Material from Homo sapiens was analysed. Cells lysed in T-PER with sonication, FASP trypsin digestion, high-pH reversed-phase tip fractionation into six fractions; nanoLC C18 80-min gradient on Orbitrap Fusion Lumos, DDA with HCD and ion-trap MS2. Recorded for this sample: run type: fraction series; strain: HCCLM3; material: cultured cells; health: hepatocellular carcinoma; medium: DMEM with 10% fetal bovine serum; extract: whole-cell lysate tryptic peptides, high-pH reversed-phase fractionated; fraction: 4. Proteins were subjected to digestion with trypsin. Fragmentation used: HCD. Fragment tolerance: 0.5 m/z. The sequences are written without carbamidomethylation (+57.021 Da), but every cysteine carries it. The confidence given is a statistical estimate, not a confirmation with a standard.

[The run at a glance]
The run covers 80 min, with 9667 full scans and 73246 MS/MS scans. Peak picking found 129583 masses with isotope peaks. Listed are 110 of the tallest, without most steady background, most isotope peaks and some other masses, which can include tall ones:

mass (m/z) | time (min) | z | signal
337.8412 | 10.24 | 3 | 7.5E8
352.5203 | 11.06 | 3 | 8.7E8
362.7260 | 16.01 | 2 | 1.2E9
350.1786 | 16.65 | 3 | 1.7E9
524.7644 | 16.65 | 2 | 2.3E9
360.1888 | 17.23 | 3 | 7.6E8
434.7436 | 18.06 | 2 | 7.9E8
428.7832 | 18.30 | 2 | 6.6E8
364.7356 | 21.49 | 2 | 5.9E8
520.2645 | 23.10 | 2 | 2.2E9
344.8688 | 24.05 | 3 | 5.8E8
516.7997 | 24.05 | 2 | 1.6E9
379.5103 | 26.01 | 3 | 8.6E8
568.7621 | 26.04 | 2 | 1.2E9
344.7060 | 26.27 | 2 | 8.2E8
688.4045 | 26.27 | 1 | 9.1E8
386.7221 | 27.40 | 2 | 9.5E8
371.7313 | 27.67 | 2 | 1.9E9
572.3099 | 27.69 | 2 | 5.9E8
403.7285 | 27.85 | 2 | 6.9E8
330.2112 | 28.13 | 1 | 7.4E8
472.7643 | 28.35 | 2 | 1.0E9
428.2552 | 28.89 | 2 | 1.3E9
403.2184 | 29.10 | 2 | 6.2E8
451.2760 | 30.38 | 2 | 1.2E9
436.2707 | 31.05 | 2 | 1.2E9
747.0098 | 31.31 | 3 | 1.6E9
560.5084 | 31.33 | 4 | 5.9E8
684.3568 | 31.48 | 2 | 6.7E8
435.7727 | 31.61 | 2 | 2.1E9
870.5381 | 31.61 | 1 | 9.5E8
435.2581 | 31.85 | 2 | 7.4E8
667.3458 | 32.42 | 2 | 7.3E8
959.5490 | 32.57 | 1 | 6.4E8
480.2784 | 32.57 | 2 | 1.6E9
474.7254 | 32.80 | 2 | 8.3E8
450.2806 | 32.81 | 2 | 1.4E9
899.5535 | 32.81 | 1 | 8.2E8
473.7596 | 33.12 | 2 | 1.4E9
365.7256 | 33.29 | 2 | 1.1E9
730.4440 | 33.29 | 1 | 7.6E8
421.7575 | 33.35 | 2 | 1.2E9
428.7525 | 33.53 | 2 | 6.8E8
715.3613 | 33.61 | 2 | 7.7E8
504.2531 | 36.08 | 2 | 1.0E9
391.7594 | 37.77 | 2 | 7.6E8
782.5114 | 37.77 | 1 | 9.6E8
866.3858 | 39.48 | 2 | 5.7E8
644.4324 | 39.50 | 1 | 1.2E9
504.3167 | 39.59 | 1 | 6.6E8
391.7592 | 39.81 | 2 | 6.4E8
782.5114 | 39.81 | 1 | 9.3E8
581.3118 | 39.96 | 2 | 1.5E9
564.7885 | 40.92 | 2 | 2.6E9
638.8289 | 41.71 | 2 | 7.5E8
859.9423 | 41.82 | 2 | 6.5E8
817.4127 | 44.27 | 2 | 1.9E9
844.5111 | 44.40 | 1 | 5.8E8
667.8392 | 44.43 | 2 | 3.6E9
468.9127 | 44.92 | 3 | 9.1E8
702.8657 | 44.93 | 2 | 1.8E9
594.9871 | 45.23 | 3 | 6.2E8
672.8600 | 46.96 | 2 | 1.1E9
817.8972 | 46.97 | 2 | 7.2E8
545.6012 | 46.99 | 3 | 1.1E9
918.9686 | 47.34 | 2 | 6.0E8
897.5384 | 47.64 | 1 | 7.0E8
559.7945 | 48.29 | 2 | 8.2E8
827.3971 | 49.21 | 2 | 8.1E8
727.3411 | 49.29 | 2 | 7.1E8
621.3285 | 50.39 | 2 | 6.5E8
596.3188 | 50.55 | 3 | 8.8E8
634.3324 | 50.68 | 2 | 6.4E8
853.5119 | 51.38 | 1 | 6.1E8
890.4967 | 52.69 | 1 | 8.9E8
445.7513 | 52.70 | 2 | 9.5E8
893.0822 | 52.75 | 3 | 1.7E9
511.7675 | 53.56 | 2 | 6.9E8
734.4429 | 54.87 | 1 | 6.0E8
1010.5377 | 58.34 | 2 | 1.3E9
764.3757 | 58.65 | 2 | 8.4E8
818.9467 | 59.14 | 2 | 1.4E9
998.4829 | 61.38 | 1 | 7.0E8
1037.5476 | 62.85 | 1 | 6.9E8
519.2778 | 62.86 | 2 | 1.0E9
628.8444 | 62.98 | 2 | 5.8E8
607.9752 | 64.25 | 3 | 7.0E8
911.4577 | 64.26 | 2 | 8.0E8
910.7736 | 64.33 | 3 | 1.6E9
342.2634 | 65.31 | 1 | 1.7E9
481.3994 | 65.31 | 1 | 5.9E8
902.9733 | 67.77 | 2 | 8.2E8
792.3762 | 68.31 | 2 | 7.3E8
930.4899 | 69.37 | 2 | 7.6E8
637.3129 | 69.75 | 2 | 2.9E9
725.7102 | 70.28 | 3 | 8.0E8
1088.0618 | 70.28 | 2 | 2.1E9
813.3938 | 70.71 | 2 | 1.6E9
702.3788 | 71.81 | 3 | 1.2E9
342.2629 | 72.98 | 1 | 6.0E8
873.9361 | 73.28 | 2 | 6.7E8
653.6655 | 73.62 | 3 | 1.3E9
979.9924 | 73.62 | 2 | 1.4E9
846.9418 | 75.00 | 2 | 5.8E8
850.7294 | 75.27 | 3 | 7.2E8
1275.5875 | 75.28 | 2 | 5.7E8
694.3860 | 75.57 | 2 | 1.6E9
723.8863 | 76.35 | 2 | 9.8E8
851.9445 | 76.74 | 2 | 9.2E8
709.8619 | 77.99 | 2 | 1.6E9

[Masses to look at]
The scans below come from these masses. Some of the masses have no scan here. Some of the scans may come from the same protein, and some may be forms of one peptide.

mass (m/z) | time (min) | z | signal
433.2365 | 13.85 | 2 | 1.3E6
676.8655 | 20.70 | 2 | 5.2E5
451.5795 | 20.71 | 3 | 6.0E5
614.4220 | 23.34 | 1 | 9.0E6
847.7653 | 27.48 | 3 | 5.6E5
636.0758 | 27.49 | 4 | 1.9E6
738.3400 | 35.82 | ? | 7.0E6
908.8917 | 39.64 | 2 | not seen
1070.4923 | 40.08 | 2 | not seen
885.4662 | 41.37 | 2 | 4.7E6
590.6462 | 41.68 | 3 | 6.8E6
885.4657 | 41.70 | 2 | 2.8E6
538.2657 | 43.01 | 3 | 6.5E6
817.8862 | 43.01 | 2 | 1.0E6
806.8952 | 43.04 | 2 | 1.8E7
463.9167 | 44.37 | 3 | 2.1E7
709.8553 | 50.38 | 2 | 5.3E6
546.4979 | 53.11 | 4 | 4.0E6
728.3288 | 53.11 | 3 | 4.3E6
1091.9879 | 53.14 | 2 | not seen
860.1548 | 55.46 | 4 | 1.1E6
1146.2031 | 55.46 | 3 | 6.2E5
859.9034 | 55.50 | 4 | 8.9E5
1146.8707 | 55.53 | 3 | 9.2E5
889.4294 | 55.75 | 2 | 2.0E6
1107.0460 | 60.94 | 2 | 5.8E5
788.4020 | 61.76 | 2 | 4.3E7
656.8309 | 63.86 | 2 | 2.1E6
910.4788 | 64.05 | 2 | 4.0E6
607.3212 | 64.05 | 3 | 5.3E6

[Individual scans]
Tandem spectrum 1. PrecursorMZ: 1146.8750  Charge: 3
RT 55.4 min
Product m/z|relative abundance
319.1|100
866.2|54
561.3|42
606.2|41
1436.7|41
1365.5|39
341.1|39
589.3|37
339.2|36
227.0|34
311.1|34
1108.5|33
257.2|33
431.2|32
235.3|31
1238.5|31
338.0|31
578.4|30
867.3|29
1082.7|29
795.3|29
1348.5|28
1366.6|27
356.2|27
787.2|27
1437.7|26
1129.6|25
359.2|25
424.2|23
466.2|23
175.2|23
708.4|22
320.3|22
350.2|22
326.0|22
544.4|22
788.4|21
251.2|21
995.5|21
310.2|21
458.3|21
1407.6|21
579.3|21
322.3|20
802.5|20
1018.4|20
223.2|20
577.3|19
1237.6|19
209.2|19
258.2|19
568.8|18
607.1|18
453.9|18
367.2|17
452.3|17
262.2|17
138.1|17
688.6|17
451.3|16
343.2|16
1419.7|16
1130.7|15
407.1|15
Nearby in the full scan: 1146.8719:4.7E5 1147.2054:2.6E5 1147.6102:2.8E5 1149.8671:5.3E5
Match: QGAVLHPTCVFAGSPEVLHAQELEASNCDGSR via the M+2 peak
Confidence: 90%
Alternatives: none
Source protein: Probable ATP-dependent RNA helicase DHX34 (DHX34, Q14147)
Ion assignments: y1 at 175.2; b5(2+) at 235.3; b3 at 257.2; y2 at 262.2; y3 at 319.1; b4 at 356.2; b5-H2O at 451.3; b5-NH3 at 452.3; a6 at 578.4; b6-NH3 at 589.3; b6 or b11(2+) at 606.2; y6 at 708.4; y7 at 795.3; y8 at 866.2; y8 iso1 at 867.3; y9 at 995.5; y10 at 1108.5; y11 or y23(2+) at 1237.6; y12-NH3 at 1348.5; y12 at 1365.5; y12 iso1 at 1366.6; y13 at 1436.7; y13 iso1 at 1437.7

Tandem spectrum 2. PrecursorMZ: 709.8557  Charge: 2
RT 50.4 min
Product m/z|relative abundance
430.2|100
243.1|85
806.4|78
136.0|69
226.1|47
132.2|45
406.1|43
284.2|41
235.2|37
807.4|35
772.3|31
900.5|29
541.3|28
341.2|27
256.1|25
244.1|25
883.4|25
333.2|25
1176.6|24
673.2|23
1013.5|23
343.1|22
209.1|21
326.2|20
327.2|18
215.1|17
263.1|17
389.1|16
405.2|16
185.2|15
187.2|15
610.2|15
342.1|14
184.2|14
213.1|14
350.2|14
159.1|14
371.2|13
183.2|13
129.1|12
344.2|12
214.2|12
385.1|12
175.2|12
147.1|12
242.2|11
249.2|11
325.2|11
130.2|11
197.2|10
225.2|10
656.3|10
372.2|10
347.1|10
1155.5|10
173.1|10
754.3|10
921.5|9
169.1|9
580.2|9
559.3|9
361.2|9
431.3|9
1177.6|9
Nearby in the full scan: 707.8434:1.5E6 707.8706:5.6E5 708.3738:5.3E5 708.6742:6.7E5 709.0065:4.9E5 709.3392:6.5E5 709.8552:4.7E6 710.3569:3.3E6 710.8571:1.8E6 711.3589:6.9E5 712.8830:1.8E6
Match: NQYIQVNEPWK
Confidence: 99%
Alternatives: none
Source protein: Methionine--tRNA ligase, cytoplasmic (MARS1, P56192)
Ion assignments: y1-H2O at 129.1; imm(Y) at 136.0; y1 at 147.1; imm(W) at 159.1; a2 at 215.1; b2-NH3 at 226.1; b2 at 243.1; y2 at 333.2; b3-NH3 at 389.1; b3 at 406.1; y3 at 430.2; y3 iso1 at 431.3; y4-H2O at 541.3; y4 at 559.3; y5-NH3 at 656.3; y5 at 673.2; y6-H2O at 754.3; y6 at 772.3; y7-NH3 at 883.4; y7 at 900.5; y8 at 1013.5; y9 at 1176.6; y9 iso1 at 1177.6

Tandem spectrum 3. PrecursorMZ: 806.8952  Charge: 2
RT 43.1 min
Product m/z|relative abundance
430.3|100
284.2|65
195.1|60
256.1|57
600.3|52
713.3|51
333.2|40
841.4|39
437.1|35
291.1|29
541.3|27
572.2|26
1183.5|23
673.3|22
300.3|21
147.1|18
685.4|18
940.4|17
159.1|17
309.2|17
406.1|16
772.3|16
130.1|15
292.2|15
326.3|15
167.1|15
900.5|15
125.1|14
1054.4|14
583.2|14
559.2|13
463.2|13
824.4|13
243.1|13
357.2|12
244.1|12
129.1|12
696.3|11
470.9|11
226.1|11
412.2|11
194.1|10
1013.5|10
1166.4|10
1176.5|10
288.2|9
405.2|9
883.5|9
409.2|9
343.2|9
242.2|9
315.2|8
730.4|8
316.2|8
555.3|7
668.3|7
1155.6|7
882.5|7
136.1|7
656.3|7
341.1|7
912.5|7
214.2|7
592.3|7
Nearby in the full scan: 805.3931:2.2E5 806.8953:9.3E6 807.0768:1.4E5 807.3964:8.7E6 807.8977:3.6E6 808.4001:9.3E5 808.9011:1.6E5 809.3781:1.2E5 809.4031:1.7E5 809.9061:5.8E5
Against scan 2, this peptide measures about 194.08 Da heavier. The peaks in common include scan 2's y2, y3, y4, y5, y6, y7, y8 and y9. Shifted by that mass: that scan's b2 to 437.1 (b4 here), b3 to 600.3 (b5 here).
Match: HGNQYIQVNEPWK
Confidence: 99%
Alternatives: none
Source protein: Methionine--tRNA ligase, cytoplasmic (MARS1, P56192)
Ion assignments: y1-H2O at 129.1; y1-NH3 at 130.1; imm(Y) at 136.1; y1 at 147.1; imm(W) at 159.1; a2 at 167.1; b2 at 195.1; b3-H2O at 291.1; b3 at 309.2; y2-H2O at 315.2; y2 at 333.2; b6(2+) at 357.2; a4 at 409.2; y3-H2O at 412.2; y3 at 430.3; b4 at 437.1; b8(2+) at 470.9; y4-H2O at 541.3; y4 at 559.2; a5 at 572.2; b5-NH3 at 583.2; b10(2+) at 592.3; b5 at 600.3; y5-NH3 at 656.3; y5 at 673.3; b6-NH3 at 696.3; b6 at 713.3; y6 at 772.3; b7-NH3 at 824.4; b7 at 841.4; y7-H2O at 882.5; y7-NH3 at 883.5; y7 at 900.5; a8 at 912.5; b8 at 940.4; y8 at 1013.5; b9 at 1054.4; a10 at 1155.6; b10-NH3 at 1166.4; y9 at 1176.5; b10 at 1183.5

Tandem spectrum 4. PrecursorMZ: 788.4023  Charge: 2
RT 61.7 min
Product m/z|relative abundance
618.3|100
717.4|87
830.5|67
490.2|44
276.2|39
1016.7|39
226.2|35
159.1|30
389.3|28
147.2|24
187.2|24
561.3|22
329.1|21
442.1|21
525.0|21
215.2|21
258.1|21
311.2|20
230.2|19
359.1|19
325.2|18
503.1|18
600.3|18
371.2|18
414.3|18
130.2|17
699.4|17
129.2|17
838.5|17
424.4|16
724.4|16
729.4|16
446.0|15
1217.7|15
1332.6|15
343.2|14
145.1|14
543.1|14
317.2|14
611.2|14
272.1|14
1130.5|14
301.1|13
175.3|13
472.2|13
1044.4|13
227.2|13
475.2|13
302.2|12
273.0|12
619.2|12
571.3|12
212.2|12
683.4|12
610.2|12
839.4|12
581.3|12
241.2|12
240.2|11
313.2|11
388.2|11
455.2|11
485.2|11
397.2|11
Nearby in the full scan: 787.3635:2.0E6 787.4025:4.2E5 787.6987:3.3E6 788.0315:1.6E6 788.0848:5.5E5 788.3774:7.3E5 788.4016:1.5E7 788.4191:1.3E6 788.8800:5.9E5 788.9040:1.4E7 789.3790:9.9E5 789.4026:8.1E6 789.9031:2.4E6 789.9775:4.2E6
Match: GSVDSNWIVGATLEK
Confidence: 99%
Alternatives: none
Source protein: Mitochondrial import receptor subunit TOM40 homolog (TOMM40, O96008)
Ion assignments: y1-H2O at 129.2; b2 at 145.1; y1 at 147.2; imm(W) at 159.1; b3-H2O at 226.2; y2-H2O at 258.1; y2 at 276.2; b4 at 359.1; y3-H2O at 371.2; y3 at 389.3; b5 at 446.0; y4 at 490.2; b6-NH3 at 543.1; y5 at 561.3; y6 at 618.3; y6 iso1 at 619.2; y7-H2O at 699.4; y7 at 717.4; y8 at 830.5; y9 at 1016.7; y10 at 1130.5; y11 at 1217.7; y12 at 1332.6

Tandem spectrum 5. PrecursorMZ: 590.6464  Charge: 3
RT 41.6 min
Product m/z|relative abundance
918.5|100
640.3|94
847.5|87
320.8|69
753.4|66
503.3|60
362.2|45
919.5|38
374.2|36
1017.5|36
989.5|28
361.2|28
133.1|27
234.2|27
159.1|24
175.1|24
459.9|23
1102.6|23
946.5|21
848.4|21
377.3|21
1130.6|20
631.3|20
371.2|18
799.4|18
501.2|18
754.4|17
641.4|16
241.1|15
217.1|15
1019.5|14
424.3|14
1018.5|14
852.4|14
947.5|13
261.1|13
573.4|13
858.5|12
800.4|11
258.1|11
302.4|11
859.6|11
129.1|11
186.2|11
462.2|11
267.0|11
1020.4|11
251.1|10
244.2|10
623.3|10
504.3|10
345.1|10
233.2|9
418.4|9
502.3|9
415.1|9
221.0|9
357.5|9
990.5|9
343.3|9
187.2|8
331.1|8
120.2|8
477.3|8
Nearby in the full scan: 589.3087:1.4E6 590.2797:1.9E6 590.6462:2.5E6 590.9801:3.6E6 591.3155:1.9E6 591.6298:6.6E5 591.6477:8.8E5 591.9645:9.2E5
Match: TRLPYTDAVLHEAQR
Confidence: 99%
Alternatives: none
Source protein: Cytochrome P450 2S1 (CYP2S1, Q96SQ9)
Ion assignments: y1 at 175.1; b3(2+) at 186.2; b2-NH3 at 241.1; b2 at 258.1; y5(2+) at 320.8; a3 at 343.3; b3 at 371.2; y3 at 374.2; y6(2+) at 377.3; b7(2+) at 424.3; b8(2+) at 459.9; y8(2+) at 462.2; y4 at 503.3; y4 iso1 at 504.3; y5-NH3 at 623.3; b5 at 631.3; y5 at 640.3; y5 iso1 at 641.4; y6 at 753.4; y6 iso1 at 754.4; b7 at 847.5; b7 iso1 at 848.4; y7 at 852.4; b8 at 918.5; b8 iso1 at 919.5; b9 at 1017.5; b9 iso1 at 1018.5; b10 at 1130.6

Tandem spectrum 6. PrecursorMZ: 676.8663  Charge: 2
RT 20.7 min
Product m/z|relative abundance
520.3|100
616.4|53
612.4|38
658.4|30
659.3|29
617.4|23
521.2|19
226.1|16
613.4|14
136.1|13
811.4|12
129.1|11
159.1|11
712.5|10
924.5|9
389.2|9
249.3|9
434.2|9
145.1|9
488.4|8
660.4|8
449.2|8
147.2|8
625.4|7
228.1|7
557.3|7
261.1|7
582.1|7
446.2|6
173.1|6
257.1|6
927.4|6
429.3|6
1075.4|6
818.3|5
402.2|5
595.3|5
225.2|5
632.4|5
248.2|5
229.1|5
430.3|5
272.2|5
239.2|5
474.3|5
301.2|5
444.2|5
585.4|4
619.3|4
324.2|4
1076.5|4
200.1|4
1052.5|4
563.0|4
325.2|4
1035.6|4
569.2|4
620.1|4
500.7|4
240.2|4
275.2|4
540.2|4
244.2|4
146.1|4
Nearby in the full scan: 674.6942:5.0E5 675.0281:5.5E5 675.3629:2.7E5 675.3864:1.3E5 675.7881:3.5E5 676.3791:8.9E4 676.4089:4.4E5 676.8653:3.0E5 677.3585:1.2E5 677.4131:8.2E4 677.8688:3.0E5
Match: TAQQIVSHVQNK
Confidence: 99%
Alternatives: none
Source protein: Constitutive coactivator of PPAR-gamma-like protein 1 (FAM120A, Q9NZB2)
Ion assignments: y1-H2O at 129.1; a2 at 145.1; y1 at 147.2; b2 at 173.1; y2-NH3 at 244.2; y2 at 261.1; b3 at 301.2; y3 at 389.2; b4 at 429.3; y4 at 488.4; y5 at 625.4; y6 at 712.5; y7 at 811.4; y8 at 924.5; y9-NH3 at 1035.6; y9 at 1052.5

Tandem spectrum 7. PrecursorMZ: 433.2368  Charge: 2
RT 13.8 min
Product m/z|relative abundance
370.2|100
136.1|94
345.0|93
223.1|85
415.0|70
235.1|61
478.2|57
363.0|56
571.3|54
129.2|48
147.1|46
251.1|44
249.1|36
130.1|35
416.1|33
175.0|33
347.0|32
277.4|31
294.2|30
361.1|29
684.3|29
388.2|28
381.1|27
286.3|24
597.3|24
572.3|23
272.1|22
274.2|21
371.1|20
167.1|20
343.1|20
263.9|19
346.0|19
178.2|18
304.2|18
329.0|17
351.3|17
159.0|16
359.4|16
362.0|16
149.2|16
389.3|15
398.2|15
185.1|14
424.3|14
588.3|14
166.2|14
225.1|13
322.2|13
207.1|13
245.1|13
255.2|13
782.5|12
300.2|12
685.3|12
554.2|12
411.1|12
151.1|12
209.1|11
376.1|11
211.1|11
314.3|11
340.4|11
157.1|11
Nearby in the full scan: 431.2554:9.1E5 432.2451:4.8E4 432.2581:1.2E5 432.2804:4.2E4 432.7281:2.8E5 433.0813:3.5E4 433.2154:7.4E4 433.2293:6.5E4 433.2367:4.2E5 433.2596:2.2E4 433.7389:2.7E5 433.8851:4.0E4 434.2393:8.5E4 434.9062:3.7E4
Match: HIHPSFK
Confidence: 98%
Alternatives: none
Source protein: SH3 domain-binding protein 4 (SH3BP4, Q9P0V3)
Ion assignments: y1-H2O at 129.2; y1 at 147.1; a2 at 223.1; b2 at 251.1; y2 at 294.2; b3-H2O at 370.2; b3-H2O iso1 at 371.1; y3 at 381.1; b3 at 388.2; precursor-H2O(2+) at 424.3; y4 at 478.2; b5-H2O at 554.2; y5-H2O at 597.3

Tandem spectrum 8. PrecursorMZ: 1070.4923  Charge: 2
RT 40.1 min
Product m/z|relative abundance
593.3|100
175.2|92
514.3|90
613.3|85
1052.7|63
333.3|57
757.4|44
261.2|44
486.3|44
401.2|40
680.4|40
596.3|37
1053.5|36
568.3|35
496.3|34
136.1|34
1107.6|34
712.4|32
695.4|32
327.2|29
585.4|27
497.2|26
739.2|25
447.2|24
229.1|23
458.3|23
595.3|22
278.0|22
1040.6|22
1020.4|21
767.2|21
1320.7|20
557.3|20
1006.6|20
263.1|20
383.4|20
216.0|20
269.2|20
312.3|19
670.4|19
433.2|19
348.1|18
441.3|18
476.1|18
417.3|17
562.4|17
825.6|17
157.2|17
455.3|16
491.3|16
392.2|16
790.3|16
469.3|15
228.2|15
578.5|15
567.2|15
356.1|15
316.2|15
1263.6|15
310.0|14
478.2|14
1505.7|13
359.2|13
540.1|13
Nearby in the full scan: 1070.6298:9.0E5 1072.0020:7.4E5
Match: GGYAAAGSGGAGGVSGGGSSLAAMGGR
Confidence: 90%
Alternatives: none
Source protein: Transcription factor GATA-6 (GATA6, Q92908)
Ion assignments: imm(Y) at 136.1; y1-H2O at 157.2; y1 at 175.2; b3 at 278.0; a5 at 392.2; y5 or b6 at 491.3; y6 at 562.4; y21(2+) at 825.6; y12 at 1020.4; y13 at 1107.6; y15 at 1263.6; y16 at 1320.7; y19 at 1505.7

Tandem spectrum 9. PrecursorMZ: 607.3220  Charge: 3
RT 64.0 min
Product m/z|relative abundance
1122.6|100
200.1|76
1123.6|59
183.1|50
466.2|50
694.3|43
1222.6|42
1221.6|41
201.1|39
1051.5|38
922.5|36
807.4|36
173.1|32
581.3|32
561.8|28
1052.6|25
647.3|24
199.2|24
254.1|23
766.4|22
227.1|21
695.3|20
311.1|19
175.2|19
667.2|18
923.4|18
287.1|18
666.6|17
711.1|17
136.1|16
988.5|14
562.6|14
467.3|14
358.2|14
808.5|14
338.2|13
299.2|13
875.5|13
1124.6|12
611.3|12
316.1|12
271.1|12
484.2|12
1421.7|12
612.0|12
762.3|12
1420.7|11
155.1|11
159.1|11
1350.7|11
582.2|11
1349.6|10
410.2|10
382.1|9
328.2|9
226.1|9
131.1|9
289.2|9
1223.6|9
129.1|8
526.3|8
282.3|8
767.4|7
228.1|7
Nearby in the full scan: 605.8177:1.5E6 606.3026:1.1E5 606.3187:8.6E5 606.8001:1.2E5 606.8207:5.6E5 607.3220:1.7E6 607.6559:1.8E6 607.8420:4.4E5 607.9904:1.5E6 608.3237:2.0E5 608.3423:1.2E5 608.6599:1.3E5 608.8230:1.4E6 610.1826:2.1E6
Match: LSAQAQVAEDILDKYR
Confidence: 99%
Alternatives: none
Source protein: GTPase-activating protein and VPS9 domain-containing protein 1 (GAPVD1, Q14C86)
Ion assignments: imm(Y) at 136.1; a2 at 173.1; y1 at 175.2; b2-H2O at 183.1; b3-H2O at 254.1; y4-H2O(2+) at 282.3; y2 at 338.2; b4-H2O at 382.1; y3 at 466.2; y3 iso1 at 467.3; y8(2+) at 526.3; y9(2+) at 561.8; y4 at 581.3; y4 iso1 at 582.2; y10(2+) or b12-H2O(2+) at 611.3; y11-H2O(2+) at 666.6; y5 at 694.3; y5 iso1 at 695.3; y12(2+) at 711.1; y6 at 807.4; y6 iso1 at 808.5; y7 at 922.5; y7 iso1 at 923.4; y8 at 1051.5; y8 iso1 at 1052.6; y9 at 1122.6; y9 iso1 at 1123.6; y10 at 1221.6; y11 at 1349.6; y11 iso1 at 1350.7; y12 at 1420.7; y12 iso1 at 1421.7

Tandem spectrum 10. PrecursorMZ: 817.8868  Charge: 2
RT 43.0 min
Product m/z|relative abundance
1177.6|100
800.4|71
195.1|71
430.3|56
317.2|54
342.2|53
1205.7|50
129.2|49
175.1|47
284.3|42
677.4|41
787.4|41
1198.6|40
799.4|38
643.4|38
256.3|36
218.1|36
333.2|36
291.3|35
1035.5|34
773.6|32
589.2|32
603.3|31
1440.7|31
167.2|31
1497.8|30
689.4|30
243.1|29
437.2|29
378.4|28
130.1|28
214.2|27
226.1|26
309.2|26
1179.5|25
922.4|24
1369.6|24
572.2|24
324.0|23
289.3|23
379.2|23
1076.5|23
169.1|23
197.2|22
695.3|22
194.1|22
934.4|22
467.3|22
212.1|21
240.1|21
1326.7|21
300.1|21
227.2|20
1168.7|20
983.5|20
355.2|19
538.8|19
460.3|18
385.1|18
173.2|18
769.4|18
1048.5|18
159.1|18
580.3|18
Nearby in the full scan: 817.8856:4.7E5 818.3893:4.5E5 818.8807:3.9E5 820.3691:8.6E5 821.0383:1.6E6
Match: none found

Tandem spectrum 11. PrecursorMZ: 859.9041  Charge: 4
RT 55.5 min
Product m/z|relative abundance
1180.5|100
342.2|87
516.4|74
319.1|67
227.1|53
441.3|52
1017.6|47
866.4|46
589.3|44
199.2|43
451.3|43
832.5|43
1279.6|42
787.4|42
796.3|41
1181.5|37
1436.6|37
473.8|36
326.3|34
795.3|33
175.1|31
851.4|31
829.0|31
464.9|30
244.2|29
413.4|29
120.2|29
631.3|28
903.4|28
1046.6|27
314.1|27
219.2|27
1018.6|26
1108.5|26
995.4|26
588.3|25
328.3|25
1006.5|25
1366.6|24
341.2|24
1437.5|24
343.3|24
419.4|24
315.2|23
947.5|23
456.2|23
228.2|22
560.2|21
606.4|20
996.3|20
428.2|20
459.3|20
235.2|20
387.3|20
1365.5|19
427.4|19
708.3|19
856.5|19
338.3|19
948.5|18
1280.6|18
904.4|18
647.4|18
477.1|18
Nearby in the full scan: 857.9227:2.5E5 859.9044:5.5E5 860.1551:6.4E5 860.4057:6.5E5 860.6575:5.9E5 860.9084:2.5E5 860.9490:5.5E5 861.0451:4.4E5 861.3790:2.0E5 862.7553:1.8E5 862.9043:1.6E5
Match: QGAVLHPTCVFAGSPEVLHAQELEASNCDGSR
Confidence: 90%
Alternatives: none
Source protein: Probable ATP-dependent RNA helicase DHX34 (DHX34, Q14147)
Ion assignments: imm(F) at 120.2; y1 at 175.1; b5(2+) at 235.2; y2-H2O at 244.2; y3 at 319.1; a5 at 441.3; b5-H2O at 451.3; b6-H2O at 588.3; b6-NH3 at 589.3; b6 at 606.4; y6 at 708.3; y14(2+) or b8-NH3 at 787.4; y7 at 795.3; y8 at 866.4; b9-NH3 at 947.5; y9 at 995.4; y9 iso1 at 996.3; y18(2+) at 1006.5; y10 at 1108.5; y12 at 1365.5; y13 at 1436.6; y13 iso1 at 1437.5

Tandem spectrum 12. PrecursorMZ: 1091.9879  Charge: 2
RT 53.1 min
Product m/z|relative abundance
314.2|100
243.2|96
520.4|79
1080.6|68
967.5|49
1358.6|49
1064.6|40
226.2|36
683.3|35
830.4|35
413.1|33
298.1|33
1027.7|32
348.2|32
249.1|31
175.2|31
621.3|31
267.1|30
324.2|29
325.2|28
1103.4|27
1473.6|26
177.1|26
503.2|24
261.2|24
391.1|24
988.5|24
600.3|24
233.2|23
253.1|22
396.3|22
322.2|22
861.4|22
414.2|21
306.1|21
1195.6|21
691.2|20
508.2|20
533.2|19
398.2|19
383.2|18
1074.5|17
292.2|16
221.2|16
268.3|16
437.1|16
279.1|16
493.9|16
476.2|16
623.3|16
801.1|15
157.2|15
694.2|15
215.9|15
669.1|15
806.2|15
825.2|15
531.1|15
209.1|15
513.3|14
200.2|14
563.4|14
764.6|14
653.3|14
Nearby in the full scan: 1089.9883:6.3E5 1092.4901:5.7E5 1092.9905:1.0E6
Match: NQAVCHDYDIHFYPTFR
Confidence: 99%
Alternatives: none
Source protein: Sulfhydryl oxidase 2 (QSOX2, Q6ZRP7)
Ion assignments: y1 at 175.2; b2-NH3 at 226.2; b2 at 243.2; b3 at 314.2; y2 at 322.2; b4-NH3 at 396.3; b4 at 413.1; y4 at 520.4; y5 at 683.3; b7 at 825.2; y6 at 830.4; y7 at 967.5; b8 at 988.5; y8 at 1080.6; b9 at 1103.4; y9 at 1195.6; y10 at 1358.6; y11 at 1473.6

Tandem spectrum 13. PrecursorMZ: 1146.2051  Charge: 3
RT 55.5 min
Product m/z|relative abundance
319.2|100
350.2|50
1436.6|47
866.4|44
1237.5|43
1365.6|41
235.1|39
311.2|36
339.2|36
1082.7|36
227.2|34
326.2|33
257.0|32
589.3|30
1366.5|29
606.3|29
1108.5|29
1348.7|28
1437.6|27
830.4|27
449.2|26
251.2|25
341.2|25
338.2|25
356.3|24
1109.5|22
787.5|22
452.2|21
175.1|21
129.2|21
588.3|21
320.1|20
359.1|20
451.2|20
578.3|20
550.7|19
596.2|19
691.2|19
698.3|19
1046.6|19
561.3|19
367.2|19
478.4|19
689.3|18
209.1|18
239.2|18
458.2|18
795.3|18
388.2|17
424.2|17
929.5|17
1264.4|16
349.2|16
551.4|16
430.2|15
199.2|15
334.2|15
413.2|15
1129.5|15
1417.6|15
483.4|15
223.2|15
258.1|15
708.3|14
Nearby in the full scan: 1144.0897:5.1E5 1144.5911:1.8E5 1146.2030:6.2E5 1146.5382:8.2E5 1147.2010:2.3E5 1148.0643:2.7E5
The same neutral mass as scan 11, at another charge and at about the same time. Recurring here: scan 11's y1, y3, y6, y7, y8, y10, y12 and y13.
Match: QGAVLHPTCVFAGSPEVLHAQELEASNCDGSR
Confidence: 90%
Alternatives: none
Source protein: Probable ATP-dependent RNA helicase DHX34 (DHX34, Q14147)
Ion assignments: y1 at 175.1; b3-H2O at 239.2; y3 at 319.2; b4-H2O at 338.2; b4-NH3 at 339.2; b4 at 356.3; b5-NH3 at 452.2; a6 at 578.3; b6-H2O at 588.3; y16(3+) at 596.2; b6 at 606.3; y6-NH3 at 691.2; y6 at 708.3; y14(2+) or b8-NH3 at 787.5; y7 at 795.3; y8 at 866.4; y10 at 1108.5; y10 iso1 at 1109.5; y11 at 1237.5; y12 at 1365.6; y12 iso1 at 1366.5; y13 at 1436.6; y13 iso1 at 1437.6

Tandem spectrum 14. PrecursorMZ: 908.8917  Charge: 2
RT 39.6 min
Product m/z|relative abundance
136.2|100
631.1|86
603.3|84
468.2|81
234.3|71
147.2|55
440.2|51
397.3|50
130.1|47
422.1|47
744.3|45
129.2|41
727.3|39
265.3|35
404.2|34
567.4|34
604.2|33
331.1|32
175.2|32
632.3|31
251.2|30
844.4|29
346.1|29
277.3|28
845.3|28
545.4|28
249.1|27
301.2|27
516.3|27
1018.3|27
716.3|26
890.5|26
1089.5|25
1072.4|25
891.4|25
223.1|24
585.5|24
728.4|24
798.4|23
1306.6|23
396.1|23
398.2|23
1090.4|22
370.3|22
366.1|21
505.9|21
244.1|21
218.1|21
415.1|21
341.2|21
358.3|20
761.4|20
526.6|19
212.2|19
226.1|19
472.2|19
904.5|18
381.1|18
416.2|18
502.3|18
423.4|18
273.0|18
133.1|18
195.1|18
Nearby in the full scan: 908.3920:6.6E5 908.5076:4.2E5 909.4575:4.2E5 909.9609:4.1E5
Match: DGTGHYLCNACGLYSK via the M+1 peak
Confidence: 99%
Alternatives: none
Source protein: Transcription factor GATA-6 (GATA6, Q92908)
Ion assignments: y1-H2O at 129.2; imm(Y) at 136.2; y1 at 147.2; y2 at 234.3; b4 at 331.1; y3 at 397.3; a5 at 440.2; b5 at 468.2; b10(2+) at 545.4; y5 at 567.4; a6 at 603.3; b6 at 631.1; b6 iso1 at 632.3; a7 at 716.3; y6 at 727.3; y6 iso1 at 728.4; b7 at 744.3; y7 at 798.4; b8 at 904.5; b9 at 1018.3; y9 at 1072.4; b10 at 1089.5; b12 at 1306.6

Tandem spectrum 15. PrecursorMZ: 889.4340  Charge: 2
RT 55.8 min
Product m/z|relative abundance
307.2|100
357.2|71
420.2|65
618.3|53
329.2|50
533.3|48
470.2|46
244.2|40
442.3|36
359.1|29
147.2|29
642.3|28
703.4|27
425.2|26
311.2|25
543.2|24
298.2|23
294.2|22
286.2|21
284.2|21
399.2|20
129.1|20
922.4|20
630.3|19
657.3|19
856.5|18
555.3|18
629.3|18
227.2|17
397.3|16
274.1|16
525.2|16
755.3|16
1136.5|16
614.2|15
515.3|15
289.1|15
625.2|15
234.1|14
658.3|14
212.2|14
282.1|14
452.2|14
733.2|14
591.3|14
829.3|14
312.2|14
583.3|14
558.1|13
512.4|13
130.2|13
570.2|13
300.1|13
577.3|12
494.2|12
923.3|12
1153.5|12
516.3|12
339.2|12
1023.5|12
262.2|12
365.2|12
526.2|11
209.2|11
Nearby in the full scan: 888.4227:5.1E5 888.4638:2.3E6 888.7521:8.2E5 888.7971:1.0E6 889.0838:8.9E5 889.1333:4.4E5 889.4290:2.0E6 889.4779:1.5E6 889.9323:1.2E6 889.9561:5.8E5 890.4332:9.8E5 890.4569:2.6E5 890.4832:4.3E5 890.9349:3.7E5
Match: NFGSHVLTPAEMEAFK
Confidence: 99%
Alternatives: none
Source protein: GTPase-activating protein and VPS9 domain-containing protein 1 (GAPVD1, Q14C86)
Ion assignments: y1-H2O at 129.1; y1 at 147.2; a2 at 234.1; b2-H2O at 244.2; b2 at 262.2; y2 at 294.2; y3 at 365.2; y4 at 494.2; y9(2+) at 512.4; a5 at 515.3; b5-H2O at 525.2; b5 at 543.2; a6 at 614.2; y11(2+) at 618.3; b6-NH3 or y5 at 625.2; b6 at 642.3; b7 at 755.3; b8 at 856.5; y8 at 922.4; y8 iso1 at 923.3; y9 at 1023.5; y10 at 1136.5; b11 at 1153.5

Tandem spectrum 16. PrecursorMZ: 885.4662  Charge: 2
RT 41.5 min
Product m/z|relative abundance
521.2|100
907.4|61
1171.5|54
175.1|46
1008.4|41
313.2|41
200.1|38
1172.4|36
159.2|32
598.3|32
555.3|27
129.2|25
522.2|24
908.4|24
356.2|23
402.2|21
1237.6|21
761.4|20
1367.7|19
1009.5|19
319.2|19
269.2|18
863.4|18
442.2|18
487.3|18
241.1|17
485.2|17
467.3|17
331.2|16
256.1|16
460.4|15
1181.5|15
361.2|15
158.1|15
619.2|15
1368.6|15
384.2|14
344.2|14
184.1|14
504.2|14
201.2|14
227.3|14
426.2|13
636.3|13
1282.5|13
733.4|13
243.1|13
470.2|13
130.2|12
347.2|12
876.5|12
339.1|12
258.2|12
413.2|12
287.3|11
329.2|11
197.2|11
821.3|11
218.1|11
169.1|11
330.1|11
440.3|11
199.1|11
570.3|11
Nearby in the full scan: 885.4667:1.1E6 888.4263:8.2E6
Match: TRLPYTDAVLHEAQR
Confidence: 55%
Alternatives: LANGLGREEAVAEGARR via the M+1 peak, probability 15%; something unlisted, probability 30%
Source protein: Cytochrome P450 2S1 (CYP2S1, Q96SQ9), if the peptide is right
Ion assignments for the leading candidate: y1-NH3 at 158.1; y1 at 175.1; b2-NH3 at 241.1; b2 at 258.2; y3-H2O at 356.2; a4 at 440.3; y4-H2O at 485.2; y10(2+) at 570.3; precursor-H2O(2+) at 876.5

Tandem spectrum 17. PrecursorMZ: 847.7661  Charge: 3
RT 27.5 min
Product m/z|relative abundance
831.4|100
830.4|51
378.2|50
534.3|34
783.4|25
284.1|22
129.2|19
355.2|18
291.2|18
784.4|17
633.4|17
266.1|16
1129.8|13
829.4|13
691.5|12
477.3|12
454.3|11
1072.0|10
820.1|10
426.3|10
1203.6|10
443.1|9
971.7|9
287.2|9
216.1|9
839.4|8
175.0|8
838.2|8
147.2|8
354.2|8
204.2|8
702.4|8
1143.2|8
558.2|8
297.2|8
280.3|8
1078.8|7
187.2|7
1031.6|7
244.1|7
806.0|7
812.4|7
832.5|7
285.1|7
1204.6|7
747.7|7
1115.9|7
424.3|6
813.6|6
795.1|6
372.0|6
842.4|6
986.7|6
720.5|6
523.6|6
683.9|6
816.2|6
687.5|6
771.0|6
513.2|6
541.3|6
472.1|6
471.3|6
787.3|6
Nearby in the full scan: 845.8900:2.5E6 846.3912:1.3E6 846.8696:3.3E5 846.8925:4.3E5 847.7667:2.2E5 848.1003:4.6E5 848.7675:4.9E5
Match: KKEDVSESVGASGQRPVFCPVHK
Confidence: 90%
Alternatives: none
Source protein: E3 ubiquitin-protein ligase TRIM33 (TRIM33, Q9UPN9)
Ion assignments: b2(2+) or y1-H2O at 129.2; y1 at 147.2; y2-H2O at 266.1; y2 at 284.1; b6 at 687.5; y6 at 787.3; y18(2+) at 971.7; y20(2+) at 1078.8; b21(2+) at 1129.8; y21(2+) at 1143.2

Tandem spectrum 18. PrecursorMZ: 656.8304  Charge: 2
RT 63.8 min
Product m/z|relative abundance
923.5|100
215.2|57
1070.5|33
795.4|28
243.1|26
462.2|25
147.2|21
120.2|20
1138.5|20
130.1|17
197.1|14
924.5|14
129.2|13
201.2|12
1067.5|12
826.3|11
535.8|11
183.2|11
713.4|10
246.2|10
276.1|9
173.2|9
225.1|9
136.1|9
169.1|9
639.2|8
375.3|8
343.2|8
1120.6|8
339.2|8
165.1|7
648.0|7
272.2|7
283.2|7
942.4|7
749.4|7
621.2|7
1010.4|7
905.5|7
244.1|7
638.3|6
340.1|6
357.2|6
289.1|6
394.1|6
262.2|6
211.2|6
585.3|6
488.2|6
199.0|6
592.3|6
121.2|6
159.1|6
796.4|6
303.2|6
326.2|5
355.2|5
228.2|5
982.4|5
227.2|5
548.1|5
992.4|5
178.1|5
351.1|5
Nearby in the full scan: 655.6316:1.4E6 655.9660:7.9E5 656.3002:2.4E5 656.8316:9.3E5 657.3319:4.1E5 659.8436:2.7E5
Match: ELFPIQMEGVK + a sodium ion in place of a proton (+21.982 Da) (site open)
Confidence: 90%
Alternatives: none
Source protein: Mitochondrial import receptor subunit TOM40 homolog (TOMM40, O96008)
Ion assignments: imm(F) at 120.2; y1-H2O at 129.2; y1-NH3 at 130.1; y1 at 147.2; a2 at 215.2; b2-H2O at 225.1; y2-H2O at 228.2; b2 at 243.1; y2 at 246.2; y3 at 303.2; y6(2+) at 357.2; y8(2+) at 462.2; y9(2+) at 535.8; y5 at 585.3; y10(2+) at 592.3; y6 at 713.4; y7 at 826.3; y8-H2O at 905.5; y8 at 923.5; y8 iso1 at 924.5; b8-H2O at 992.4; b8 at 1010.4; b9 at 1067.5; y9 at 1070.5; a10 at 1138.5

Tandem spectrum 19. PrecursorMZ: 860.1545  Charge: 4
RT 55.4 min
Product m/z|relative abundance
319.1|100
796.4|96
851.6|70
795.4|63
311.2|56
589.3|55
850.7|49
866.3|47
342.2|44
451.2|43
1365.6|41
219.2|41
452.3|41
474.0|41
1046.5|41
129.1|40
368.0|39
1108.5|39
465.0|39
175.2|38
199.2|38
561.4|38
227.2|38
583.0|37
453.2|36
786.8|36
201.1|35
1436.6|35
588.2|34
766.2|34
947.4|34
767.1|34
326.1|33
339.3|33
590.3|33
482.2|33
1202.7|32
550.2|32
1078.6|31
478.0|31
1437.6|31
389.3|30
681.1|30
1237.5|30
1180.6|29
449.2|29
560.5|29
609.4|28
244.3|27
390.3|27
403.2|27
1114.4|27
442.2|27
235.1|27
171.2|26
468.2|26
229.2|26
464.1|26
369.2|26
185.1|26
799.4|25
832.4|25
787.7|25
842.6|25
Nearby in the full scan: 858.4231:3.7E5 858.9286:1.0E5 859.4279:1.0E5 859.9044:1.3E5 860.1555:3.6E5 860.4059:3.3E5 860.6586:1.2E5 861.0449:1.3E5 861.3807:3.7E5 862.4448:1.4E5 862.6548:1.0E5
Match: QGAVLHPTCVFAGSPEVLHAQELEASNCDGSR via the M+1 peak
Confidence: 90%
Alternatives: none
Source protein: Probable ATP-dependent RNA helicase DHX34 (DHX34, Q14147)
Ion assignments: y1 at 175.2; a3 at 229.2; y2-H2O at 244.3; y3 at 319.1; y7 at 795.4; y8 at 866.3; y20(2+) at 1078.6; y10 at 1108.5; y21(2+) at 1114.4; y11 at 1237.5; y12 at 1365.6; y13 at 1436.6; y13 iso1 at 1437.6

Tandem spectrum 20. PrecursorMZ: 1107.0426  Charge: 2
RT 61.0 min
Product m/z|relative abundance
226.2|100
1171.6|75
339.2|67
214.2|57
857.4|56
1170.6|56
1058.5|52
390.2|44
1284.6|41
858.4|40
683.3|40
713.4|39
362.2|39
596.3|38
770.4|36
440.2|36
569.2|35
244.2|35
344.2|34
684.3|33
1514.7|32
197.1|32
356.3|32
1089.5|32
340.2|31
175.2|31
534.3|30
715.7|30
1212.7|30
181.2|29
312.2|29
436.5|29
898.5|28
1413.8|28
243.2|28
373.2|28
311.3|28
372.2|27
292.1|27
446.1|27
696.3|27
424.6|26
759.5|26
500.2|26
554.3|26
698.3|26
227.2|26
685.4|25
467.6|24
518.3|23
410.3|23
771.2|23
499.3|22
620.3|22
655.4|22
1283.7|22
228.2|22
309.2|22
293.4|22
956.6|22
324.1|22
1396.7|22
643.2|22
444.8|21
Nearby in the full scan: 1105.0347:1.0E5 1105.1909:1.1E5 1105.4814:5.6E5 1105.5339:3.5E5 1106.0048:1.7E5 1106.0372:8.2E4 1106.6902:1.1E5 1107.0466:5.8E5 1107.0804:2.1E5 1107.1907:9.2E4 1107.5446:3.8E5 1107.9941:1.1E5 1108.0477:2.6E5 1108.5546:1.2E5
Match: CSNPQITEILTVSGPPEGGTR
Confidence: 90%
Alternatives: none
Source protein: Plexin-A2 (PLXNA2, O75051)
Ion assignments: y1 at 175.2; b3-H2O at 344.2; b3 at 362.2; y4-H2O at 372.2; y4-NH3 at 373.2; y4 at 390.2; b5-H2O at 569.2; b6-NH3 at 683.3; y7-NH3 at 696.3; y7 at 713.4; y8 at 770.4; y8 iso1 at 771.2; y9 at 857.4; y9 iso1 at 858.4; y10 at 956.6; y12 at 1170.6; y13 at 1283.7

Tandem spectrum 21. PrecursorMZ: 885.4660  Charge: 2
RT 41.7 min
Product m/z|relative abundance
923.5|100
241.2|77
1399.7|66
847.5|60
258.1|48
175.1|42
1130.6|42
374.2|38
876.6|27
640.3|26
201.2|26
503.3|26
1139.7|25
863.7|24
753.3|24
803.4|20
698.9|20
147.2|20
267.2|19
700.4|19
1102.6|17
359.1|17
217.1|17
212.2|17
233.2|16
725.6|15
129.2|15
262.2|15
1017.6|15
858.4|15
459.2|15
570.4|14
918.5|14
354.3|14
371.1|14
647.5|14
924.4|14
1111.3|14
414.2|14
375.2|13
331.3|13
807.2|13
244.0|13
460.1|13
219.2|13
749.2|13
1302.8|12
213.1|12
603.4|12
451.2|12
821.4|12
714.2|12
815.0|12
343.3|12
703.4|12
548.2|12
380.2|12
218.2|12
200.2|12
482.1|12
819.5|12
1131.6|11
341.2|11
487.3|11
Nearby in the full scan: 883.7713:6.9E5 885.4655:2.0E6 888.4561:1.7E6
Same neutral mass as scan 5, at another charge and at about the same time. Recurring here: that scan's b8, b9, b10, y1, y3, y4, y5 and y6.
Match: TRLPYTDAVLHEAQR
Confidence: 99%
Alternatives: none
Source protein: Cytochrome P450 2S1 (CYP2S1, Q96SQ9)
Ion assignments: y1 at 175.1; b2-NH3 at 241.2; b2 at 258.1; a3 at 343.3; b3-NH3 at 354.3; b3 at 371.1; y3 at 374.2; y3 iso1 at 375.2; b4-NH3 at 451.2; y4 at 503.3; y10(2+) at 570.4; a5 at 603.4; y5 at 640.3; b12(2+) at 698.9; y12(2+) at 700.4; y6 at 753.3; a7 at 819.5; b7 at 847.5; precursor-H2O(2+) at 876.6; b8 at 918.5; y8 at 923.5; y8 iso1 at 924.4; b9 at 1017.6; a10 at 1102.6; b10 at 1130.6; b10 iso1 at 1131.6; y10 at 1139.7; y11 at 1302.8; y12 at 1399.7

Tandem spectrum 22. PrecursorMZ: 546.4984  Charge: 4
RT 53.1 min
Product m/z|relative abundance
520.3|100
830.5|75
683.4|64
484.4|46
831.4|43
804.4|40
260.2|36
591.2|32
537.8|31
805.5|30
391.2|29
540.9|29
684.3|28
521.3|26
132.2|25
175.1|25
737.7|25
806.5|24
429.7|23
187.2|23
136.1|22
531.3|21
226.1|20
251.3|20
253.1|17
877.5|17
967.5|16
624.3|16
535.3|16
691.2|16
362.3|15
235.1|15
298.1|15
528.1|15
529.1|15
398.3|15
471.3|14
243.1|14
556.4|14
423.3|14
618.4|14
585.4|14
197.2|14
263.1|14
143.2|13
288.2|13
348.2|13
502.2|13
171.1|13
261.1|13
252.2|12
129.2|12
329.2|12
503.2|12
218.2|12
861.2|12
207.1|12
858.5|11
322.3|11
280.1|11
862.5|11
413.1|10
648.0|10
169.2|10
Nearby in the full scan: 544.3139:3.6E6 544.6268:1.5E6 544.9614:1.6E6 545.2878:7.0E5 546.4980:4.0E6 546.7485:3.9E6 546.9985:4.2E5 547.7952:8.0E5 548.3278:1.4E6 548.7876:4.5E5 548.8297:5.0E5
The same neutral mass as scan 12, in a different charge state and at about the same time. The peaks in common include that scan's b2, y1, y2, y4, y5, y6 and y7.
Match: NQAVCHDYDIHFYPTFR
Confidence: 99%
Alternatives: none
Source protein: Sulfhydryl oxidase 2 (QSOX2, Q6ZRP7)
Ion assignments: imm(Y) at 136.1; y1 at 175.1; b2-NH3 at 226.1; b2 at 243.1; y2 at 322.3; b4 or b7(2+) at 413.1; y3 at 423.3; y7(2+) at 484.4; y4 at 520.3; y4 iso1 at 521.3; y12(3+) at 537.8; y8(2+) at 540.9; y13(3+) at 591.2; y5 at 683.4; y5 iso1 at 684.3; y11(2+) at 737.7; y6 at 830.5; y6 iso1 at 831.4; y7 at 967.5

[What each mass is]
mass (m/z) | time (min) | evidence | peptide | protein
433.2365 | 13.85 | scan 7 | HIHPSFK | SH3BP4
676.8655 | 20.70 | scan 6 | TAQQIVSHVQNK | FAM120A
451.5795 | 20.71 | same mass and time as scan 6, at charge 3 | TAQQIVSHVQNK | FAM120A
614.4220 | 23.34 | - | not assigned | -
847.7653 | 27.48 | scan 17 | KKEDVSESVGASGQRPVFCPVHK | TRIM33
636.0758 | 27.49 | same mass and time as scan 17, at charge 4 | KKEDVSESVGASGQRPVFCPVHK | TRIM33
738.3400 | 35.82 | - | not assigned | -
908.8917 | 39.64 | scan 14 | DGTGHYLCNACGLYSK via the M+1 peak | GATA6
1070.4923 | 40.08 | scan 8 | GGYAAAGSGGAGGVSGGGSSLAAMGGR | GATA6
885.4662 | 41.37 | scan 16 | TRLPYTDAVLHEAQR (uncertain) | CYP2S1, if the peptide is right
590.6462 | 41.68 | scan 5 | TRLPYTDAVLHEAQR | CYP2S1
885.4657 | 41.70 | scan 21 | TRLPYTDAVLHEAQR | CYP2S1
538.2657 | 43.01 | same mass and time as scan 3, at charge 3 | HGNQYIQVNEPWK | MARS1
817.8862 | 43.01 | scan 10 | not assigned | -
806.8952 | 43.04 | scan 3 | HGNQYIQVNEPWK | MARS1
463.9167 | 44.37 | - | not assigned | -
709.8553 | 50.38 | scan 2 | NQYIQVNEPWK | MARS1
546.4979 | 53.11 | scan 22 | NQAVCHDYDIHFYPTFR | QSOX2
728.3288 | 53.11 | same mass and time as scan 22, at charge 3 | NQAVCHDYDIHFYPTFR | QSOX2
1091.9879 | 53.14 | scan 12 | NQAVCHDYDIHFYPTFR | QSOX2
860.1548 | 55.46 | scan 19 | QGAVLHPTCVFAGSPEVLHAQELEASNCDGSR via the M+1 peak | DHX34
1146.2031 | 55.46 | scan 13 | QGAVLHPTCVFAGSPEVLHAQELEASNCDGSR | DHX34
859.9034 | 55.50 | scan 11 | QGAVLHPTCVFAGSPEVLHAQELEASNCDGSR | DHX34
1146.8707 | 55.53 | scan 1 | QGAVLHPTCVFAGSPEVLHAQELEASNCDGSR via the M+2 peak | DHX34
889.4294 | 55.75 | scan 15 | NFGSHVLTPAEMEAFK | GAPVD1
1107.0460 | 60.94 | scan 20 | CSNPQITEILTVSGPPEGGTR | PLXNA2
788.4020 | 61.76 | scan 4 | GSVDSNWIVGATLEK | TOMM40
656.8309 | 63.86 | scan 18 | ELFPIQMEGVK with a sodium ion in place of a proton (+21.982 Da); the site is not settled | TOMM40
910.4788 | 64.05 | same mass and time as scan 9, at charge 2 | LSAQAQVAEDILDKYR | GAPVD1
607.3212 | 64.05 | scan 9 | LSAQAQVAEDILDKYR | GAPVD1

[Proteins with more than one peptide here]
- Scans 2 and 3: 2 peptides of Methionine--tRNA ligase, cytoplasmic (MARS1, P56192). These scans cover residues 714-726 of its 900 residues.
- Scans 4 and 18: 2 peptides of Mitochondrial import receptor subunit TOM40 homolog (TOMM40, O96008). These scans cover residues 92-102 and 316-330 of its 361 residues.
- Scans 8 and 14: 2 peptides of Transcription factor GATA-6 (GATA6, Q92908). These scans cover residues 280-306 and 404-419 of its 595 residues.
- Scans 9 and 15: 2 peptides of GTPase-activating protein and VPS9 domain-containing protein 1 (GAPVD1, Q14C86). These scans cover residues 873-888 and 1022-1037 of its 1478 residues.